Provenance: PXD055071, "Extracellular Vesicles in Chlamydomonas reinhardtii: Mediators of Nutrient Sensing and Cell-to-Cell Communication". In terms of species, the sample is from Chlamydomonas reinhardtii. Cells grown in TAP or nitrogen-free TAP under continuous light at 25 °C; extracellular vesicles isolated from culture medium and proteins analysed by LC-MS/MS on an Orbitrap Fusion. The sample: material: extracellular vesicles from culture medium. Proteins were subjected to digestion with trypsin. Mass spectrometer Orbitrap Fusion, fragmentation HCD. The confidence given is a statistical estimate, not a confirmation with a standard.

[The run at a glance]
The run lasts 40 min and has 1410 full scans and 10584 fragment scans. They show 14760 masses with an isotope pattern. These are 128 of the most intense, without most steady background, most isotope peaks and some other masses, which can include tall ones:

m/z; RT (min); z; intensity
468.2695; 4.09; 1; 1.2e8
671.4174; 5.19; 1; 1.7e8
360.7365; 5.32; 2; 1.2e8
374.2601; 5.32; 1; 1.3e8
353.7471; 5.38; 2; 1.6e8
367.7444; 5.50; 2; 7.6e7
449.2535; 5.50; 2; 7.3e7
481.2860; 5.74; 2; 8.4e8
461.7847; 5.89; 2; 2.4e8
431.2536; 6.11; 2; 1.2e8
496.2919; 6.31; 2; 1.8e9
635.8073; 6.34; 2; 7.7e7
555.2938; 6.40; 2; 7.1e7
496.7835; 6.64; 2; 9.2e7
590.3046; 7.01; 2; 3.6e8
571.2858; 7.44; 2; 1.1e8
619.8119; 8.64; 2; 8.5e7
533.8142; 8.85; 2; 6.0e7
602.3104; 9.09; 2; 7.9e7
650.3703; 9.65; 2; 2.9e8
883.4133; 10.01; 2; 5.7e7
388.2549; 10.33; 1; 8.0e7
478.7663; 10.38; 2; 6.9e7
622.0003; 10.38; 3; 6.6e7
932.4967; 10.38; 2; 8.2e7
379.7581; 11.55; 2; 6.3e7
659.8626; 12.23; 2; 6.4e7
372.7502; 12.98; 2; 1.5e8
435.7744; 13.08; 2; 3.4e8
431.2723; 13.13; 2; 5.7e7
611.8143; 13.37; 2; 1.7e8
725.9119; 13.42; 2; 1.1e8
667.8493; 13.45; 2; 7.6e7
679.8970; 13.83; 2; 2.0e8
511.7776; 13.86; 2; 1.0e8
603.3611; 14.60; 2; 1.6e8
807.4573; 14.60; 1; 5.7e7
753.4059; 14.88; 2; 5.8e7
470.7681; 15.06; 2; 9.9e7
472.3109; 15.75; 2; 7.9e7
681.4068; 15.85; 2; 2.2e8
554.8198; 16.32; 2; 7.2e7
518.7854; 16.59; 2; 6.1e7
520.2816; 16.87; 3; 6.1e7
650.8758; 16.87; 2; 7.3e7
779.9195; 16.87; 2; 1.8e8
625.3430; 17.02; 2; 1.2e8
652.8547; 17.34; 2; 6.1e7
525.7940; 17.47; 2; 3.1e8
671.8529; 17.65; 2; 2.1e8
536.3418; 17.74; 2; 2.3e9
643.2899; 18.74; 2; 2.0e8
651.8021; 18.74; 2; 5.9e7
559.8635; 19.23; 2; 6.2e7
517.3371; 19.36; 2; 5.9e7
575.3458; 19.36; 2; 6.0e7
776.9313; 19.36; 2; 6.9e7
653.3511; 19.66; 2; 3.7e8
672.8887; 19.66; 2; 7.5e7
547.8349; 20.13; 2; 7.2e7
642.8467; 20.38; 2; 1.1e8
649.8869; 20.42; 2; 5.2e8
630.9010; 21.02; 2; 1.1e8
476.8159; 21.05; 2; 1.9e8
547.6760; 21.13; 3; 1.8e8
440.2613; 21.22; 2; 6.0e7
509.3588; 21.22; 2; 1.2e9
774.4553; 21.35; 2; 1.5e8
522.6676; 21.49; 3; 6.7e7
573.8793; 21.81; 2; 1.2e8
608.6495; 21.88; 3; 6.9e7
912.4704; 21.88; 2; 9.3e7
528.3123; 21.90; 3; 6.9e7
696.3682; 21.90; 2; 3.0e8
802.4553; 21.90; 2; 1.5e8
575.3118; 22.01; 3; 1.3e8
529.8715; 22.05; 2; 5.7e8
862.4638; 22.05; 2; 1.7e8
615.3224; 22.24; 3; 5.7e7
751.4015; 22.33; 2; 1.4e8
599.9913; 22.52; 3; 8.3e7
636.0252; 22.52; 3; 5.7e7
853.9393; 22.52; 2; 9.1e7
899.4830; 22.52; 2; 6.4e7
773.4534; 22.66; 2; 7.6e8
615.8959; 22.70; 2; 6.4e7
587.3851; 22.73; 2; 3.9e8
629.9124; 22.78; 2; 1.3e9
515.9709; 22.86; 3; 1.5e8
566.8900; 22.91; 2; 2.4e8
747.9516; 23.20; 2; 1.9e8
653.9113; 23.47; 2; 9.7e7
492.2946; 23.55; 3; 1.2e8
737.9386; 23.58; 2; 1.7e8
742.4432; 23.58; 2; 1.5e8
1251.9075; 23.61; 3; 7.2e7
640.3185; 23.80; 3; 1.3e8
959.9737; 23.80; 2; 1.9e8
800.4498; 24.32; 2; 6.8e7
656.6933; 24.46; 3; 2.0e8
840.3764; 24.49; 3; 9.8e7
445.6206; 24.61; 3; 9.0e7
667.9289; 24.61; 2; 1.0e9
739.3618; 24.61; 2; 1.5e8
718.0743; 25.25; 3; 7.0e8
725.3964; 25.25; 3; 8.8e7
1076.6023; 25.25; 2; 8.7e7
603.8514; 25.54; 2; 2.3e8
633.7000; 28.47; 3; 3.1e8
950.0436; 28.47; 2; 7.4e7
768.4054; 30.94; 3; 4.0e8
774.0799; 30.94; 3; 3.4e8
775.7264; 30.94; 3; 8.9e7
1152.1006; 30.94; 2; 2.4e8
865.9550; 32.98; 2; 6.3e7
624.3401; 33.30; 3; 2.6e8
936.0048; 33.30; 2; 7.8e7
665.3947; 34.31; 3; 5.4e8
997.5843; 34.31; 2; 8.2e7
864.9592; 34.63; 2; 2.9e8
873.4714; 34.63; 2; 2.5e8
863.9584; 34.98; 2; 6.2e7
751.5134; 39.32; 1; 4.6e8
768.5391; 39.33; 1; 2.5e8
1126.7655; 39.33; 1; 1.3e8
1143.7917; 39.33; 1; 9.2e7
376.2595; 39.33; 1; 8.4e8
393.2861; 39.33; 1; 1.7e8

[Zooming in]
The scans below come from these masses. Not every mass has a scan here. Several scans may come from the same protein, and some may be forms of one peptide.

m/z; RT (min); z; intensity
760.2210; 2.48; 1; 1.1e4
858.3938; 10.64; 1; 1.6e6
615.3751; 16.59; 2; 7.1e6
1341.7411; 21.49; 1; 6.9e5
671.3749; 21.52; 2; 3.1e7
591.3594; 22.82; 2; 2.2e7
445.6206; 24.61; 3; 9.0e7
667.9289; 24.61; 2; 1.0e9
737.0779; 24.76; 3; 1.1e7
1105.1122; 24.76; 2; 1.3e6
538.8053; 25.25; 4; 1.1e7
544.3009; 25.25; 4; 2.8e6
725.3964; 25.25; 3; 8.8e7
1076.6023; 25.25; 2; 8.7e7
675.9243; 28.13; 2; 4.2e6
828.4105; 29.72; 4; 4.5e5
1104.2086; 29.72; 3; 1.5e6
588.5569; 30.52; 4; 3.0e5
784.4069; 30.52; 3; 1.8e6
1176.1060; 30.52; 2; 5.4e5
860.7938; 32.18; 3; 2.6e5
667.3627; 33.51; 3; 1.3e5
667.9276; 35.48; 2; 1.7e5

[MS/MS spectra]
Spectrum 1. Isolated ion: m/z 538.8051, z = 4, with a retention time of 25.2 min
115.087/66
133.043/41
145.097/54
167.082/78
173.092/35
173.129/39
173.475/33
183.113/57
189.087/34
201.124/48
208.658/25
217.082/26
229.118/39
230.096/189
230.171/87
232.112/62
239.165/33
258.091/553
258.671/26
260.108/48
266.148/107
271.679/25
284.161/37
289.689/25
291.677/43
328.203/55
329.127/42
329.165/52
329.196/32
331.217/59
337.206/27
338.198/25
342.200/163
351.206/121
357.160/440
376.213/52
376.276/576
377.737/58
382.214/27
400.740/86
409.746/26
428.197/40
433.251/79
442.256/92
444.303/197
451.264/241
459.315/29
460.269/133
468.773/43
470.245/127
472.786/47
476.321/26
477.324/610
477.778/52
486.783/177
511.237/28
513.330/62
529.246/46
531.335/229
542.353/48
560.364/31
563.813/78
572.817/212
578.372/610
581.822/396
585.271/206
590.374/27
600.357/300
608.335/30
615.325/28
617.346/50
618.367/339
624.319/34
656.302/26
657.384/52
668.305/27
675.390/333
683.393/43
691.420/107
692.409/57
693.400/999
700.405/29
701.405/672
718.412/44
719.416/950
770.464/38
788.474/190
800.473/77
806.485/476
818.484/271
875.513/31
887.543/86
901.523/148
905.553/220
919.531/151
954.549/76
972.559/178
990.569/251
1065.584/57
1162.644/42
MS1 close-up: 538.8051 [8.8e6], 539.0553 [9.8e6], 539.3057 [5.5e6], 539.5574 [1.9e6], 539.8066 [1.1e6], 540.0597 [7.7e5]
Marked peaks:
376.276 y1+
477.324 y2+
239.165 y2++
578.372 y3+
289.689 y3++
693.400 y4+
806.485 y5+
905.553 y6+
1065.584 y7+
1162.644 y8+
581.822 y8++
617.346 y9++
331.217 b1+
444.303 b2+
531.335 b3+
618.367 b4+
719.416 b5+
818.484 b6+
919.531 b7+
990.569 b8+
459.315 y2-H2O+
560.364 y3-H2O+
675.390 y4-H2O+
338.198 y4-H2O++
788.474 y5-H2O+
887.543 y6-H2O+
572.817 y8-H2O++
608.335 y9-H2O++
513.330 b3-H2O+
600.357 b4-H2O+
701.405 b5-H2O+
800.473 b6-H2O+
901.523 b7-H2O+
972.559 b8-H2O+
590.374 a4+
691.420 a5+
145.097 internal TA-CO
173.092 internal TA
173.129 internal IS-CO
183.113 internal IS-H2O
189.087 internal ST
201.124 internal IS
217.082 internal DT
229.118 internal LD
230.096 internal PC[Carbamidomethyl]-CO
232.112 internal C[Carbamidomethyl]V-CO
258.091 internal PC[Carbamidomethyl]
260.108 internal C[Carbamidomethyl]V
329.127 internal APC[Carbamidomethyl]
357.160 internal PC[Carbamidomethyl]V
428.197 internal APC[Carbamidomethyl]V
470.245 internal PC[Carbamidomethyl]VL
585.271 internal PC[Carbamidomethyl]VLD
133.043 imm(C(cam))
230.171 intact tag
Suggested sequence: [TMT6plex]-TISSTVTAPC[Carbamidomethyl]VLDTTK[TMT6plex] - firm

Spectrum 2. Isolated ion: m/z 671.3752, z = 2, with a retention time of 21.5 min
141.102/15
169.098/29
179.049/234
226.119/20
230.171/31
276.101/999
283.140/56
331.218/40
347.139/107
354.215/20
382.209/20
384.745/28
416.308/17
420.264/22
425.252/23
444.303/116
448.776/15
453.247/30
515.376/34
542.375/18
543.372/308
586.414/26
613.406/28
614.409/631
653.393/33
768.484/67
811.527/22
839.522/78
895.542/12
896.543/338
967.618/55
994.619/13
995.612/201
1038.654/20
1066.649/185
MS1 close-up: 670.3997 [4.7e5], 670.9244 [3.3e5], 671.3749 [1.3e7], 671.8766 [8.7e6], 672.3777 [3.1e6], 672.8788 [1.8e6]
Marked peaks:
179.049 y1+
276.101 y2+
347.139 y3+
331.218 b1+
444.303 b2+
543.372 b3+
614.409 b4+
768.484 b6+
839.522 b7+
896.543 b8+
995.612 b9+
1066.649 b10+
416.308 a2+
515.376 a3+
586.414 a4+
811.527 a7+
967.618 a9+
1038.654 a10+
141.102 internal AP-CO
169.098 internal AP
226.119 internal APG
283.140 internal PGAG
382.209 internal PGAGV
453.247 internal PGAGVA
230.171 intact tag
Suggested sequence: [TMT6plex]-TLVAPGAGVAPC[Carbamidomethyl] - firm

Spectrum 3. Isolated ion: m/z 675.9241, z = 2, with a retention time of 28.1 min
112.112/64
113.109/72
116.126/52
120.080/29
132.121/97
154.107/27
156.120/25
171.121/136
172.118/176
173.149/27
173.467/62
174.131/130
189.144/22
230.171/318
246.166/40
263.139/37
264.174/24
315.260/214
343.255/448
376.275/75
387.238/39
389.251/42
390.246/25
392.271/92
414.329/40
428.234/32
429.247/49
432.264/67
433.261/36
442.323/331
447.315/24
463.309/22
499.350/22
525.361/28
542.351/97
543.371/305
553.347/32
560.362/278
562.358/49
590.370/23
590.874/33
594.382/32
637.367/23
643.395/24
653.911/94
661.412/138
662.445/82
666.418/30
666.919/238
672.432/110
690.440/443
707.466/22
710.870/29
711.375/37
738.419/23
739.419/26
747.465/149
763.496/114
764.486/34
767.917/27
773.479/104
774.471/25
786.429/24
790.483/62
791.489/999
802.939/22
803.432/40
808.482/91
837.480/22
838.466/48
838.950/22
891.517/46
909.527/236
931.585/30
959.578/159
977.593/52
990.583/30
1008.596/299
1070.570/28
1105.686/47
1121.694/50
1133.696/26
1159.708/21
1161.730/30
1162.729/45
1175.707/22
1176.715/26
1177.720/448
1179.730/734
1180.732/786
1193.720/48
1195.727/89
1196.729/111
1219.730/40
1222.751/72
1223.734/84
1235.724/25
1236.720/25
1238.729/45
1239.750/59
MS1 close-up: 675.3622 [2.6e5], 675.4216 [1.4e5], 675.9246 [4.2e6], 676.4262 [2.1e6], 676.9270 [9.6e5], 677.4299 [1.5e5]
Marked peaks:
376.275 y1+
447.315 y2+
560.362 y3+
661.412 y4+
808.482 y5+
909.527 y6+
1008.596 y7+
343.255 b1+
442.323 b2+
543.371 b3+
690.440 b4+
791.489 b5+
542.351 y3-H2O+
643.395 y4-H2O+
891.517 y6-H2O+
990.583 y7-H2O+
525.361 b3-H2O+
672.432 b4-H2O+
773.479 b5-H2O+
315.260 a1+
414.329 a2+
662.445 a4+
763.496 a5+
666.919 prec-H2O++
120.080 imm(F)
230.171 intact tag
Suggested sequence: [TMT6plex]-IVTFTP[Oxidation]AK[TMT6plex] - fair

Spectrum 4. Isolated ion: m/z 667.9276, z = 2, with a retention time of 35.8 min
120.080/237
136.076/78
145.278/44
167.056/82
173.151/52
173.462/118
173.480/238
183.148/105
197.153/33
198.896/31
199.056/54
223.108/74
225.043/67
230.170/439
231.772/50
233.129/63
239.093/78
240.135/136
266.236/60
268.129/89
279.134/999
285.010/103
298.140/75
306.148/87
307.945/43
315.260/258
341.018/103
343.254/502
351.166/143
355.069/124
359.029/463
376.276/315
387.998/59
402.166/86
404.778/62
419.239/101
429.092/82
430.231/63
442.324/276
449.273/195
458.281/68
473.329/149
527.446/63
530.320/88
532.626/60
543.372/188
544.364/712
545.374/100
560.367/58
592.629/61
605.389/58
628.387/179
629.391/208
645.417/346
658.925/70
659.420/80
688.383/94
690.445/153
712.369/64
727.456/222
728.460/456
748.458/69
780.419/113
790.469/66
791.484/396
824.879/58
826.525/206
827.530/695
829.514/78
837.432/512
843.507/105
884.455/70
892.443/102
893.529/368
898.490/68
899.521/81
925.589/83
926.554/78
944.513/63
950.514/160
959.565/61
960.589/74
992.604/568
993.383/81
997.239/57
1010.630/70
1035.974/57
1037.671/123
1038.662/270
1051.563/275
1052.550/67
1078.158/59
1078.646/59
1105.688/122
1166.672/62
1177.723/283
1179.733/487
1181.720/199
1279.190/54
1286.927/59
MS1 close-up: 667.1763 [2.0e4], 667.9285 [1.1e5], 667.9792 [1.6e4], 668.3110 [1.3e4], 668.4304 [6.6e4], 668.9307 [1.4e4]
Marked peaks:
376.276 y1+
544.364 y3+
645.417 y4+
893.529 y6+
992.604 y7+
343.254 b1+
442.324 b2+
543.372 b3+
690.445 b4+
791.484 b5+
959.565 b7+
628.387 y4-NH3+
315.260 a1+
658.925 prec-H2O++
659.420 prec-NH3++
120.080 imm(F)
230.170 intact tag
Suggested sequence: [TMT6plex]-IVTFTPAK[TMT6plex] - firm

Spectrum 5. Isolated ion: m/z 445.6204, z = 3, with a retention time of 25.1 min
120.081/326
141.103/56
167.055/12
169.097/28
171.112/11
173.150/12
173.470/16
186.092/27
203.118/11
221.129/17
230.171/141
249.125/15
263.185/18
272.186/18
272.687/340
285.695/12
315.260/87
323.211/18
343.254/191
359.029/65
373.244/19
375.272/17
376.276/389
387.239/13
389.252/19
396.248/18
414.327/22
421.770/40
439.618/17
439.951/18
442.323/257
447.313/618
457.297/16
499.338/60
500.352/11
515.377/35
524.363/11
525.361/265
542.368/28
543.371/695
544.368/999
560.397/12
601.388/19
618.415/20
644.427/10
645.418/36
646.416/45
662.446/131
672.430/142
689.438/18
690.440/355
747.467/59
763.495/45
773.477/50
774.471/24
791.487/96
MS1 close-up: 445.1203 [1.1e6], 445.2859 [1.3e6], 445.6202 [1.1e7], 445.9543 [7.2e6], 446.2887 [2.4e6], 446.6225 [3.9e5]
Same neutral mass as scan 4, in a different charge state, but 11 min earlier. Recurring here: scan 4's b1+, b2+, b3+, b4+, b5+, y1+, y3+ and y4+.
Marked peaks:
376.276 y1+
447.313 y2+
544.368 y3+
272.687 y3++
645.418 y4+
323.211 y4++
343.254 b1+
442.323 b2+
543.371 b3+
690.440 b4+
791.487 b5+
774.471 y5-H2O+
525.361 b3-H2O+
672.430 b4-H2O+
773.477 b5-H2O+
315.260 a1+
414.327 a2+
515.377 a3+
662.446 a4+
763.495 a5+
439.618 prec-H2O+++
141.103 internal PA-CO
169.097 internal PA
221.129 internal TF-CO
249.125 internal TF
120.081 imm(F)
230.171 intact tag
439.951 prec-H2O+++ isotope
Suggested sequence: [TMT6plex]-IVTFTPAK[TMT6plex] - firm

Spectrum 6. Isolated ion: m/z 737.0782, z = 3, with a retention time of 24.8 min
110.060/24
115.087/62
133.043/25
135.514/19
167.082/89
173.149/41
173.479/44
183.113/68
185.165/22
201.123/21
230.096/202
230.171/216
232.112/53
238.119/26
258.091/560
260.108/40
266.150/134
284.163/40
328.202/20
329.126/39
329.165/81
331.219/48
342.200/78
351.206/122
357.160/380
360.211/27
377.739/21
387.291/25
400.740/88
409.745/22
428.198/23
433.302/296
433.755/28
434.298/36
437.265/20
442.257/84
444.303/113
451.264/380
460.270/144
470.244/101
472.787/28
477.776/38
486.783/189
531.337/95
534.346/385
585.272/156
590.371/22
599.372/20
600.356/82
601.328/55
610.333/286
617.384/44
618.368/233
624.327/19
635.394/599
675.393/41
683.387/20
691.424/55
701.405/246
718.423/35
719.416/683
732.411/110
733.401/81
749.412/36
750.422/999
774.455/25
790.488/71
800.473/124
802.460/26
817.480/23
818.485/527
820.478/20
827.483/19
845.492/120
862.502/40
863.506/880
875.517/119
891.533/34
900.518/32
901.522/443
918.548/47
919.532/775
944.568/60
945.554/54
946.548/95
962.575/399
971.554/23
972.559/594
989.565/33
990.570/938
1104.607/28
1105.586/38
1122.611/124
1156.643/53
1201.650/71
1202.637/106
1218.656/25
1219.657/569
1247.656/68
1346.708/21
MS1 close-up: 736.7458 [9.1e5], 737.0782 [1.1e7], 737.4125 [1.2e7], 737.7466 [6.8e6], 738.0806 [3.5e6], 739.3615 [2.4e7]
Marked peaks: no ion series assigned
Suggested sequence: unidentified

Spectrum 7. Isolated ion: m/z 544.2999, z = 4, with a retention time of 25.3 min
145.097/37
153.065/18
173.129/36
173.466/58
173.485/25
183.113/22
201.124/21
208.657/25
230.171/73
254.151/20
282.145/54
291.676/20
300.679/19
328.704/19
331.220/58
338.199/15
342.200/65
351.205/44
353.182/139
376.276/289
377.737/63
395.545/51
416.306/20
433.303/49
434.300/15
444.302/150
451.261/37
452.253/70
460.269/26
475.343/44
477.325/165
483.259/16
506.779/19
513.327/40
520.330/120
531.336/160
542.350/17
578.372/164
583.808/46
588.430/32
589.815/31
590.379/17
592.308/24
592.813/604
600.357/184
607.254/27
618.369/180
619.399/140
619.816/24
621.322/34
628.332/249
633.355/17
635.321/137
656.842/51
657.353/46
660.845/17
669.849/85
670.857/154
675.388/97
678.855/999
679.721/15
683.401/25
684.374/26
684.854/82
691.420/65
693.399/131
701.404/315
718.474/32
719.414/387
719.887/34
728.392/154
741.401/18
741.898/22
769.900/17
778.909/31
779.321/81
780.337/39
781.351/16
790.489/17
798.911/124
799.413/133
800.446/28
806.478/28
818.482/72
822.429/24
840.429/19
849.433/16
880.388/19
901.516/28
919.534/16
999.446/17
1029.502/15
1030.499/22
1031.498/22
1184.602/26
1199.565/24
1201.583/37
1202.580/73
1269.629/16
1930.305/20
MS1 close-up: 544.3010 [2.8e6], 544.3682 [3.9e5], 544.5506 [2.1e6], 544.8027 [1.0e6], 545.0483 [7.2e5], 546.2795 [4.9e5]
Marked peaks: no ion series assigned
Suggested sequence: none found

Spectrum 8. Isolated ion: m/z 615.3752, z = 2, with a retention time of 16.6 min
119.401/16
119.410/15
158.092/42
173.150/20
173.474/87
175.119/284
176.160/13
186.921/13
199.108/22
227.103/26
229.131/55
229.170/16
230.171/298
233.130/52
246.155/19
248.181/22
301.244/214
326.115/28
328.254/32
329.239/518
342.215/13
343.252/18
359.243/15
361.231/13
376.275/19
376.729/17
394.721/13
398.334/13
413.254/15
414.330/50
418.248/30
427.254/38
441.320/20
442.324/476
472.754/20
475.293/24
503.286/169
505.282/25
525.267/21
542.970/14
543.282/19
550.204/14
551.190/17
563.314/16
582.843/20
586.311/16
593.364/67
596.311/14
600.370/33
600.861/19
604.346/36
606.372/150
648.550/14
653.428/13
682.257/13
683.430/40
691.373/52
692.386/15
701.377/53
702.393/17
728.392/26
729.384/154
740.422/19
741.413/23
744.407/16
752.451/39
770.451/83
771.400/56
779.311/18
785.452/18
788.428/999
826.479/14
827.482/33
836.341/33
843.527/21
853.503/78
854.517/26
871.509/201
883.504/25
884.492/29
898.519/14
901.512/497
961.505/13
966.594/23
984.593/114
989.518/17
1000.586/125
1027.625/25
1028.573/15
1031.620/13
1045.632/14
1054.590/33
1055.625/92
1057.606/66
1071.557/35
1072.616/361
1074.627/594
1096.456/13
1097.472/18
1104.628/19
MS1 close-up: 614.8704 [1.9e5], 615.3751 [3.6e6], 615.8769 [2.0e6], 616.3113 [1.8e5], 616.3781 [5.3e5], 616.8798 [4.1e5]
Marked peaks:
175.119 y1+
246.155 y2+
359.243 y3+
604.346 y6+
691.373 y7+
788.428 y8+
394.721 y8++
901.512 y9+
329.239 b1+
442.324 b2+
683.430 b5+
871.509 b7+
984.593 b8+
1055.625 b9+
158.092 y1-NH3+
229.131 y2-NH3+
342.215 y3-NH3+
771.400 y8-NH3+
883.504 y9-H2O+
884.492 y9-NH3+
752.451 b6-H2O+
853.503 b7-H2O+
301.244 a1+
414.330 a2+
606.372 prec-H2O++
543.282 internal PSGSTI
230.171 intact tag
Suggested sequence: [TMT6plex]-VIPSGSTIAR - firm

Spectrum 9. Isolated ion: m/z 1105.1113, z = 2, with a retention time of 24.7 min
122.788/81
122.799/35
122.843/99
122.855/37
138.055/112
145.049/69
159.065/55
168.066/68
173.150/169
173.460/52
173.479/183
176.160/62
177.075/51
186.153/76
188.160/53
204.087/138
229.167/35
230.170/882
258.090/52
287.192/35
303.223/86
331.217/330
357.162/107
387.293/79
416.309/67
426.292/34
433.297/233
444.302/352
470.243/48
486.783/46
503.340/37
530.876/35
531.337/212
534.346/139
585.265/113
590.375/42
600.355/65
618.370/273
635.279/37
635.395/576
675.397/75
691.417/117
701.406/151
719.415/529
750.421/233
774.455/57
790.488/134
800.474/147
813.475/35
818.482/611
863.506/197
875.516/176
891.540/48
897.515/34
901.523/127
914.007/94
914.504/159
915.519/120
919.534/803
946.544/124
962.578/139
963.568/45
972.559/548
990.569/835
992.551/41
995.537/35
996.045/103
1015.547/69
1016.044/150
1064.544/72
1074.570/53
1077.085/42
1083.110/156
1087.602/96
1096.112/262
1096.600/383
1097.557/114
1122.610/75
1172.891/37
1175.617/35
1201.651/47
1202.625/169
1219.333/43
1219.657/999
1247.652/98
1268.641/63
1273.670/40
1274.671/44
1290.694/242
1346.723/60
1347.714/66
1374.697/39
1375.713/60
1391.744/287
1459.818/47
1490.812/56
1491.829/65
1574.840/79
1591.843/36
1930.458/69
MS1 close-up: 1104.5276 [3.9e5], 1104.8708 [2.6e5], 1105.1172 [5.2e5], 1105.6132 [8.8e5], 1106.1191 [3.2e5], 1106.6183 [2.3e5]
Marked peaks: no ion series assigned
Suggested sequence: none found

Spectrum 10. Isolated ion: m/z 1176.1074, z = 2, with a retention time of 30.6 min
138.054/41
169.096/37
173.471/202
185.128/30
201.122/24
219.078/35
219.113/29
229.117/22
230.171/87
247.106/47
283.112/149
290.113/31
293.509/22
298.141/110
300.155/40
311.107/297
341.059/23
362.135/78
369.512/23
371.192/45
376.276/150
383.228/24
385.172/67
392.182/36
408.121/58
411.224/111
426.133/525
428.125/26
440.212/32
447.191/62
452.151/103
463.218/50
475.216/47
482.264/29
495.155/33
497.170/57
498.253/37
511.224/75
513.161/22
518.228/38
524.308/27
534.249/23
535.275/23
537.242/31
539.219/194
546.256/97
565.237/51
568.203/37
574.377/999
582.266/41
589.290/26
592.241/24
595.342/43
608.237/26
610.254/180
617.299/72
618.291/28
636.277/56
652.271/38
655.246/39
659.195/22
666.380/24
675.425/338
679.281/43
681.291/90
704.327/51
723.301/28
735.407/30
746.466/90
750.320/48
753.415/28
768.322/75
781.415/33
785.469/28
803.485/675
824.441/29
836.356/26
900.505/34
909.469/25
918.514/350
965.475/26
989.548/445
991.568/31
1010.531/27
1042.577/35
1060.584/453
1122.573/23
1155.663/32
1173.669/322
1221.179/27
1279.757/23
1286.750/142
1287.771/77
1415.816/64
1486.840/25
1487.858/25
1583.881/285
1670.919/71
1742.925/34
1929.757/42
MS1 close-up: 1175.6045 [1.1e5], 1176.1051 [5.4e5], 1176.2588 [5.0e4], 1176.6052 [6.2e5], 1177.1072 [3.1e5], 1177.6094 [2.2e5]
Marked peaks:
376.276 y1+
574.377 y3+
675.425 y4+
746.466 y5+
803.485 y6+
918.514 y7+
989.548 y8+
1060.584 y9+
1173.669 y10+
1286.750 y11+
1486.840 y13+
1583.881 y14+
1670.919 y15+
311.107 b2+
426.133 b3+
539.219 b4+
610.254 b5+
681.291 b6+
768.322 b7+
785.469 y6-H2O+
900.505 y7-H2O+
1042.577 y9-H2O+
1155.663 y10-H2O+
735.407 y13-NH3++
247.106 b2-CH4SO+
362.135 b3-CH4SO+
408.121 b3-H2O+
475.216 b4-CH4SO+
546.256 b5-CH4SO+
592.241 b5-H2O+
704.327 b7-CH4SO+
750.320 b7-H2O+
283.112 a2+
511.224 a4+
169.096 internal PA
185.128 internal LA
201.122 internal DL-CO
229.117 internal DL
298.141 internal PAE
300.155 internal DLA
371.192 internal DLAA
385.172 internal SPAE
392.182 internal YDL
411.224 internal PAEI
463.218 internal YDLA
524.308 internal PAEIL
595.342 internal PAEILA
230.171 intact tag
Suggested sequence: M[Oxidation]YDLAASPAEILAADGATPTK[TMT6plex] - firm

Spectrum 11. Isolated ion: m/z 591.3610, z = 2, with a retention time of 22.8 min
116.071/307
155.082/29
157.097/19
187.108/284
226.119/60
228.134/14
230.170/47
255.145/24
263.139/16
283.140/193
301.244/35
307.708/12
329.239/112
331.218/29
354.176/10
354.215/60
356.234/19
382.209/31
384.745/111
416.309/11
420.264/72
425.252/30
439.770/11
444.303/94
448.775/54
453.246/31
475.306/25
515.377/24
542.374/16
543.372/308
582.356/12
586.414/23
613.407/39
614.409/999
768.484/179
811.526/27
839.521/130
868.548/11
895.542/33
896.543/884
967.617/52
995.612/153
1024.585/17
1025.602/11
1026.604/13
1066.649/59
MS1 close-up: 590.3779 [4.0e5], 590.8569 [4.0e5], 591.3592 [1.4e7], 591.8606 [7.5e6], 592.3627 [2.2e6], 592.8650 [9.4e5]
Against scan 2, this peptide measures about 160.03 Da lighter. Shared peaks include scan 2's b2+, b3+, b4+, b6+, b7+, b8+, b9+ and b10+. Shifted by that mass: scan 2's y2+ to 116.071 (y1+ here), y3+ to 187.108 (y2+ here).
Marked peaks:
116.071 y1+
187.108 y2+
331.218 b1+
444.303 b2+
543.372 b3+
614.409 b4+
768.484 b6+
839.521 b7+
896.543 b8+
995.612 b9+
1066.649 b10+
416.309 a2+
515.377 a3+
586.414 a4+
811.526 a7+
868.548 a8+
967.617 a9+
582.356 prec-H2O++
155.082 internal PG
157.097 internal GV
226.119 internal APG
228.134 internal AGV
283.140 internal PGAG
382.209 internal PGAGV
453.246 internal PGAGVA
230.170 intact tag
Suggested sequence: [TMT6plex]-TLVAPGAGVAP - firm

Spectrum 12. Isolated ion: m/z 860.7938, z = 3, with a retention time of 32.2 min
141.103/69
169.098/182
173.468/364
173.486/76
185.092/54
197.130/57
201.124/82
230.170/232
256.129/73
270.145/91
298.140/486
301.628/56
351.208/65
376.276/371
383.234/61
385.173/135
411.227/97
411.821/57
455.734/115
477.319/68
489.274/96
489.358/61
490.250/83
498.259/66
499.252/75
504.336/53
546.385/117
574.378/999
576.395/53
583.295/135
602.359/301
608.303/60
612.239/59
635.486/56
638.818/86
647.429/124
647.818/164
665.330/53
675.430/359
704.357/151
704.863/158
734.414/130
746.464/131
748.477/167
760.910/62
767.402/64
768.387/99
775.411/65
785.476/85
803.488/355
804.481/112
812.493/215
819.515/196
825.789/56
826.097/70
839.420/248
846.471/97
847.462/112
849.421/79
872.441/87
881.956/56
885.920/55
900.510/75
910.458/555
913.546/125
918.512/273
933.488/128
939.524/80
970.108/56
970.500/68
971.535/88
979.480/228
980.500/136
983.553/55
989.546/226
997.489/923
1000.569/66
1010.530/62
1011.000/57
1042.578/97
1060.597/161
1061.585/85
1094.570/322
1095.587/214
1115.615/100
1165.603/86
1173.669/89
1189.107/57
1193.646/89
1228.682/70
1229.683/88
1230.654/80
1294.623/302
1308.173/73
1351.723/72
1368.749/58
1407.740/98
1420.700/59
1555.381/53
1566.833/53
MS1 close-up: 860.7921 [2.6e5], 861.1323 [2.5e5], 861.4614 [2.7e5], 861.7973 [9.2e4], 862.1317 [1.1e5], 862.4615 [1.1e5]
Relative to scan 10, this peptide measures about 229.16 Da heavier. The peaks in common include scan 10's y3+, y4+, y5+, y6+, y7+, y8+, y9+ and y10+. Moved by the same mass: scan 10's b4+ to 768.387, b5+ to 839.420, b6+ to 910.458, b7+ to 997.489.
Marked peaks:
376.276 y1+
477.319 y2+
574.378 y3+
675.430 y4+
746.464 y5+
803.488 y6+
918.512 y7+
989.546 y8+
1060.597 y9+
1173.669 y10+
768.387 b4+
839.420 b5+
910.458 b6+
997.489 b7+
1294.623 b10+
785.476 y6-H2O+
900.510 y7-H2O+
971.535 y8-H2O+
1042.578 y9-H2O+
933.488 b7-CH4SO+
979.480 b7-H2O+
141.103 internal PA-CO
169.098 internal PA
185.092 internal SP
256.129 internal ASP
270.145 internal ATP
298.140 internal PAE
385.173 internal SPAE
411.227 internal PAEI
230.170 intact tag
Suggested sequence: [TMT6plex]-M[Oxidation]YDLAASPAEILAADGATPTK[TMT6plex] - firm

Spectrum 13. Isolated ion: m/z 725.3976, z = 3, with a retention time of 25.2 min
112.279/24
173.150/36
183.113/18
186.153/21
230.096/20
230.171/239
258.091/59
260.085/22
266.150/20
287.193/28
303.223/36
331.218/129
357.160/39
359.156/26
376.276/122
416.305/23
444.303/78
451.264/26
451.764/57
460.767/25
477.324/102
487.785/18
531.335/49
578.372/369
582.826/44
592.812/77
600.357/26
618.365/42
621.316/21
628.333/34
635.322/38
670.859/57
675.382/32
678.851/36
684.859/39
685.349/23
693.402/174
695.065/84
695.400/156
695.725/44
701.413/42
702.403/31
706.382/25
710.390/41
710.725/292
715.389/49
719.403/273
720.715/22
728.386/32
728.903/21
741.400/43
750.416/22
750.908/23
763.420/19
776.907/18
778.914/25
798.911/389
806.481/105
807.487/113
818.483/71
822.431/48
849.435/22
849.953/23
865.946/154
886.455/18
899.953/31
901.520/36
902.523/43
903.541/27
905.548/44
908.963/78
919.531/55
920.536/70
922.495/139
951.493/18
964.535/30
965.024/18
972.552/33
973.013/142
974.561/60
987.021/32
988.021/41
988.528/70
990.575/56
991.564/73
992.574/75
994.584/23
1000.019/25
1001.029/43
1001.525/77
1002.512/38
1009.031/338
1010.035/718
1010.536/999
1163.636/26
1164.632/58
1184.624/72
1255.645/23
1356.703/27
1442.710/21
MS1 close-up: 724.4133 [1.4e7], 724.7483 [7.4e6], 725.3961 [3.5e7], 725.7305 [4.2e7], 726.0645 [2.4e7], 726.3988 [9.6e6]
Marked peaks: no ion series assigned
Suggested sequence: unassigned

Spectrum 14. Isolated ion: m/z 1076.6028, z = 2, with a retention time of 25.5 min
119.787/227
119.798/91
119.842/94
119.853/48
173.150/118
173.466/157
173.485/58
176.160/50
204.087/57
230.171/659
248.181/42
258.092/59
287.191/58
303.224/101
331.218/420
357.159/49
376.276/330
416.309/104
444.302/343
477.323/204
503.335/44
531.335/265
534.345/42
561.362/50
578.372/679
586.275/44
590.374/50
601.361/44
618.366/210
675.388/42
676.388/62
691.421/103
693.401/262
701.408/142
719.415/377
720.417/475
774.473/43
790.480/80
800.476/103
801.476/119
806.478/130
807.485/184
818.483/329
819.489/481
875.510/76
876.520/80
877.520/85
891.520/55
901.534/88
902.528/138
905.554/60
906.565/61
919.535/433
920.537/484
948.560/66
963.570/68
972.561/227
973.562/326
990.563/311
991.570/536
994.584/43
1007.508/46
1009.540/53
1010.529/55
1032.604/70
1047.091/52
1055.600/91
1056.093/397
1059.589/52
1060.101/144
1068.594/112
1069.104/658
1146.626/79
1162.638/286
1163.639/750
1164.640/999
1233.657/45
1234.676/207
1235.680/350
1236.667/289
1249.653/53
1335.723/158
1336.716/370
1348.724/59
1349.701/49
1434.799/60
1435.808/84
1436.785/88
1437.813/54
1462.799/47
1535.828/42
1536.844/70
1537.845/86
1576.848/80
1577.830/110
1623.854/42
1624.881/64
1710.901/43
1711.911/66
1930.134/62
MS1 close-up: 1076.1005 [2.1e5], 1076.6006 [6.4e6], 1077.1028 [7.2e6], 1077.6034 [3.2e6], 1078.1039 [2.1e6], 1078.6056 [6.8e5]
Same neutral mass as scan 1, at another charge and at about the same time. Shared peaks include that scan's b8+, y1+, y2+, y3+, y4+, y5+, y6+ and y8+.
Marked peaks:
376.276 y1+
477.323 y2+
578.372 y3+
693.401 y4+
806.478 y5+
905.554 y6+
1162.638 y8+
1233.657 y9+
331.218 b1+
444.302 b2+
531.335 b3+
618.366 b4+
719.415 b5+
818.483 b6+
919.535 b7+
990.563 b8+
675.388 y4-H2O+
701.408 b5-H2O+
800.476 b6-H2O+
972.561 b8-H2O+
303.224 a1+
416.309 a2+
503.335 a3+
590.374 a4+
691.421 a5+
357.159 internal PC[Carbamidomethyl]V
230.171 intact tag
906.565 y6+ isotope
920.537 b7+ isotope
Suggested sequence: [TMT6plex]-TISSTVTAPC[Carbamidomethyl]VLDTTK[TMT6plex] - firm

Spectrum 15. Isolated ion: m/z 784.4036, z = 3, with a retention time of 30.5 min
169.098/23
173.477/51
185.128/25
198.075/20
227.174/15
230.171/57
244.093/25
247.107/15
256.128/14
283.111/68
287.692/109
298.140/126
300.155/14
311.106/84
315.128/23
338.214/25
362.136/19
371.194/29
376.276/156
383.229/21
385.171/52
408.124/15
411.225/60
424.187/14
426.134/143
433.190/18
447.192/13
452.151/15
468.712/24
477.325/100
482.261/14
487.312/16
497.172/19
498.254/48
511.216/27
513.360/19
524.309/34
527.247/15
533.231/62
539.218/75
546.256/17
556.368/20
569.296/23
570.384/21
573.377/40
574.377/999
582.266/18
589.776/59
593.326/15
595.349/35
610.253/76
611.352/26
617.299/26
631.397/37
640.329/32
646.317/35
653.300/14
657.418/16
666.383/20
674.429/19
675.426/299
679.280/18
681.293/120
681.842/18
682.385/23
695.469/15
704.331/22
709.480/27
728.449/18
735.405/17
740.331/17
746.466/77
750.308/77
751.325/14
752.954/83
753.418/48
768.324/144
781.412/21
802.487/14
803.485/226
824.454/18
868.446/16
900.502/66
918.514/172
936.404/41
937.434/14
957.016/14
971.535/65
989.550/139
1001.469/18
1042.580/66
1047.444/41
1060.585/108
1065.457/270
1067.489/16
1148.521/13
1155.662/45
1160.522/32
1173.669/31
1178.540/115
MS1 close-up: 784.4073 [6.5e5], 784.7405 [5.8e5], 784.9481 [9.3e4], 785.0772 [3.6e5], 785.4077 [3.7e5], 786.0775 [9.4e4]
Same neutral mass as scan 10, in a different charge state and at about the same time. Recurring here: scan 10's y3+, y4+, y5+, y6+, y7+, y8+, y9+ and y10+.
Marked peaks:
376.276 y1+
477.325 y2+
574.377 y3+
287.692 y3++
675.426 y4+
338.214 y4++
746.466 y5+
803.485 y6+
918.514 y7+
989.550 y8+
1060.585 y9+
1173.669 y10+
311.106 b2+
426.134 b3+
539.218 b4+
610.253 b5+
681.293 b6+
768.324 b7+
1065.457 b10+
1178.540 b11+
556.368 y3-H2O+
657.418 y4-H2O+
728.449 y5-H2O+
900.502 y7-H2O+
971.535 y8-H2O+
1042.580 y9-H2O+
1155.662 y10-H2O+
735.405 y13-NH3++
247.107 b2-CH4SO+
362.136 b3-CH4SO+
408.124 b3-H2O+
546.256 b5-CH4SO+
704.331 b7-CH4SO+
750.308 b7-H2O+
1047.444 b10-H2O+
1160.522 b11-H2O+
283.111 a2+
653.300 a6+
740.331 a7+
169.098 internal PA
185.128 internal LA
227.174 internal IL
244.093 internal ADG
256.128 internal ASP
298.140 internal PAE
300.155 internal DLA
315.128 internal AADG
371.194 internal DLAA
385.171 internal SPAE
411.225 internal PAEI
524.309 internal PAEIL
595.349 internal PAEILA
230.171 intact tag
Suggested sequence: M[Oxidation]YDLAASPAEILAADGATPTK[TMT6plex] - firm

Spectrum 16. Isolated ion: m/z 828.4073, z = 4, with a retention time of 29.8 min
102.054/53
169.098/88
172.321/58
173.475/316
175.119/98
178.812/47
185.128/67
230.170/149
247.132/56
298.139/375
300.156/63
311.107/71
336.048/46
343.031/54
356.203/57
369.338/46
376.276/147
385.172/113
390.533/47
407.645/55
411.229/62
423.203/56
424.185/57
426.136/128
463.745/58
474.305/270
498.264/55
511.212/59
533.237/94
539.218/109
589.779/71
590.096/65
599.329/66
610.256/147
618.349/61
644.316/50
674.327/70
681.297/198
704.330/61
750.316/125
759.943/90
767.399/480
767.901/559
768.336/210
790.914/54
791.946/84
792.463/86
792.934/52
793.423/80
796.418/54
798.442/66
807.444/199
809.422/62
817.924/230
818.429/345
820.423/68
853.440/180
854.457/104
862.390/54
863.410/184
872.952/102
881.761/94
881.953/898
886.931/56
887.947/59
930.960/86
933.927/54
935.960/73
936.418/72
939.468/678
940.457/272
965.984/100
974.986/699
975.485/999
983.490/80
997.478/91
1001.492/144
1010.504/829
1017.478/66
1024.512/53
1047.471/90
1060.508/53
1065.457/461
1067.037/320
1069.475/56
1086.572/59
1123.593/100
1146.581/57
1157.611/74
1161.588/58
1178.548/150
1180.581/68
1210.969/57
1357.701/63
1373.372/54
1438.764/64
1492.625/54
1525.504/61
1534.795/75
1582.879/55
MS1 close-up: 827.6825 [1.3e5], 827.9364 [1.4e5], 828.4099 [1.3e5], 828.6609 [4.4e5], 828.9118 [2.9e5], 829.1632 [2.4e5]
Relative to scan 10, the neutral mass is about 959.40 Da heavier. The peaks in common include that scan's b2+, b3+, b4+, b5+, b6+ and b7+.
Marked peaks:
175.119 y1+
474.305 y4+
863.410 y7+
767.399 y11++
817.924 y12++
853.440 y13++
881.953 y14++
939.468 y15++
974.986 y16++
1010.504 y17++
1067.037 y18++
1123.593 y19++
311.107 b2+
426.136 b3+
539.218 b4+
610.256 b5+
681.297 b6+
768.336 b7+
936.418 b9+
1065.457 b10+
1178.548 b11+
423.203 y7-H2O++
809.422 y12-NH3++
872.952 y14-H2O++
930.960 y15-NH3++
965.984 y16-H2O++
1001.492 y17-H2O++
704.330 b7-CH4SO+
750.316 b7-H2O+
169.098 internal PA
185.128 internal LA
298.139 internal PAE
300.156 internal DLA
385.172 internal SPAE
102.054 imm(E)
230.170 intact tag
767.901 y11++ isotope
818.429 y12++ isotope
975.485 y16++ isotope
Suggested sequence: M[Oxidation]YDLAASPAEILAADGATPTK[TMT6plex]DNC[Carbamidomethyl]DSVIR - firm

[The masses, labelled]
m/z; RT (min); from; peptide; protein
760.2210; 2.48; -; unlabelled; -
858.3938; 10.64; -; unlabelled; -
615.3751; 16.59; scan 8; [TMT6plex]-VIPSGSTIAR; Uncharacterized protein (A0A2K3DCH9)
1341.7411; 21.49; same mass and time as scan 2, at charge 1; [TMT6plex]-TLVAPGAGVAPC[Carbamidomethyl]; Uncharacterized protein (A0A2K3DCH9)
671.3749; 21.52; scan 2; [TMT6plex]-TLVAPGAGVAPC[Carbamidomethyl]; Uncharacterized protein (A0A2K3DCH9)
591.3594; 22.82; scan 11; [TMT6plex]-TLVAPGAGVAP; Uncharacterized protein (A0A2K3DCH9)
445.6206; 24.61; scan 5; [TMT6plex]-IVTFTPAK[TMT6plex]; Uncharacterized protein (A0A2K3DCH9)
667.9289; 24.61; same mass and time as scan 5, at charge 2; [TMT6plex]-IVTFTPAK[TMT6plex]; Uncharacterized protein (A0A2K3DCH9)
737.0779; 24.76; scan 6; unlabelled; -
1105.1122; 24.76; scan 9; unlabelled; -
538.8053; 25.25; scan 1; [TMT6plex]-TISSTVTAPC[Carbamidomethyl]VLDTTK[TMT6plex]; Uncharacterized protein (A0A2K3DCH9)
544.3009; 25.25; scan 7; unlabelled; -
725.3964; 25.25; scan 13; unlabelled; -
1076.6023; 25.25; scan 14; [TMT6plex]-TISSTVTAPC[Carbamidomethyl]VLDTTK[TMT6plex]; Uncharacterized protein (A0A2K3DCH9)
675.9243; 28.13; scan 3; [TMT6plex]-IVTFTP[Oxidation]AK[TMT6plex] (uncertain); Uncharacterized protein (A0A2K3DCH9), if the peptide is right
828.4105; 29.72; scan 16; M[Oxidation]YDLAASPAEILAADGATPTK[TMT6plex]DNC[Carbamidomethyl]DSVIR; Uncharacterized protein (A0A2K3DCH9)
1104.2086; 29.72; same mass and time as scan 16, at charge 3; M[Oxidation]YDLAASPAEILAADGATPTK[TMT6plex]DNC[Carbamidomethyl]DSVIR; Uncharacterized protein (A0A2K3DCH9)
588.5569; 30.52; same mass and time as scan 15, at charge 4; M[Oxidation]YDLAASPAEILAADGATPTK[TMT6plex]; Uncharacterized protein (A0A2K3DCH9)
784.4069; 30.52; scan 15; M[Oxidation]YDLAASPAEILAADGATPTK[TMT6plex]; Uncharacterized protein (A0A2K3DCH9)
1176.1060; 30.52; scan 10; M[Oxidation]YDLAASPAEILAADGATPTK[TMT6plex]; Uncharacterized protein (A0A2K3DCH9)
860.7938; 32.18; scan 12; [TMT6plex]-M[Oxidation]YDLAASPAEILAADGATPTK[TMT6plex]; Uncharacterized protein (A0A2K3DCH9)
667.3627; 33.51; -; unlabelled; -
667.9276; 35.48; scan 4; [TMT6plex]-IVTFTPAK[TMT6plex]; Uncharacterized protein (A0A2K3DCH9)

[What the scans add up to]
- Scans 1, 2, 4, 5, 8, 10, 11, 12, 14, 15 and 16: 7 peptides of Uncharacterized protein (CHLRE_09g392867v5, A0A2K3DCH9). These scans cover residues 2869-2919, 3026-3033 and 3141-3156 of its 4389 residues. Scan 3 may belong here too.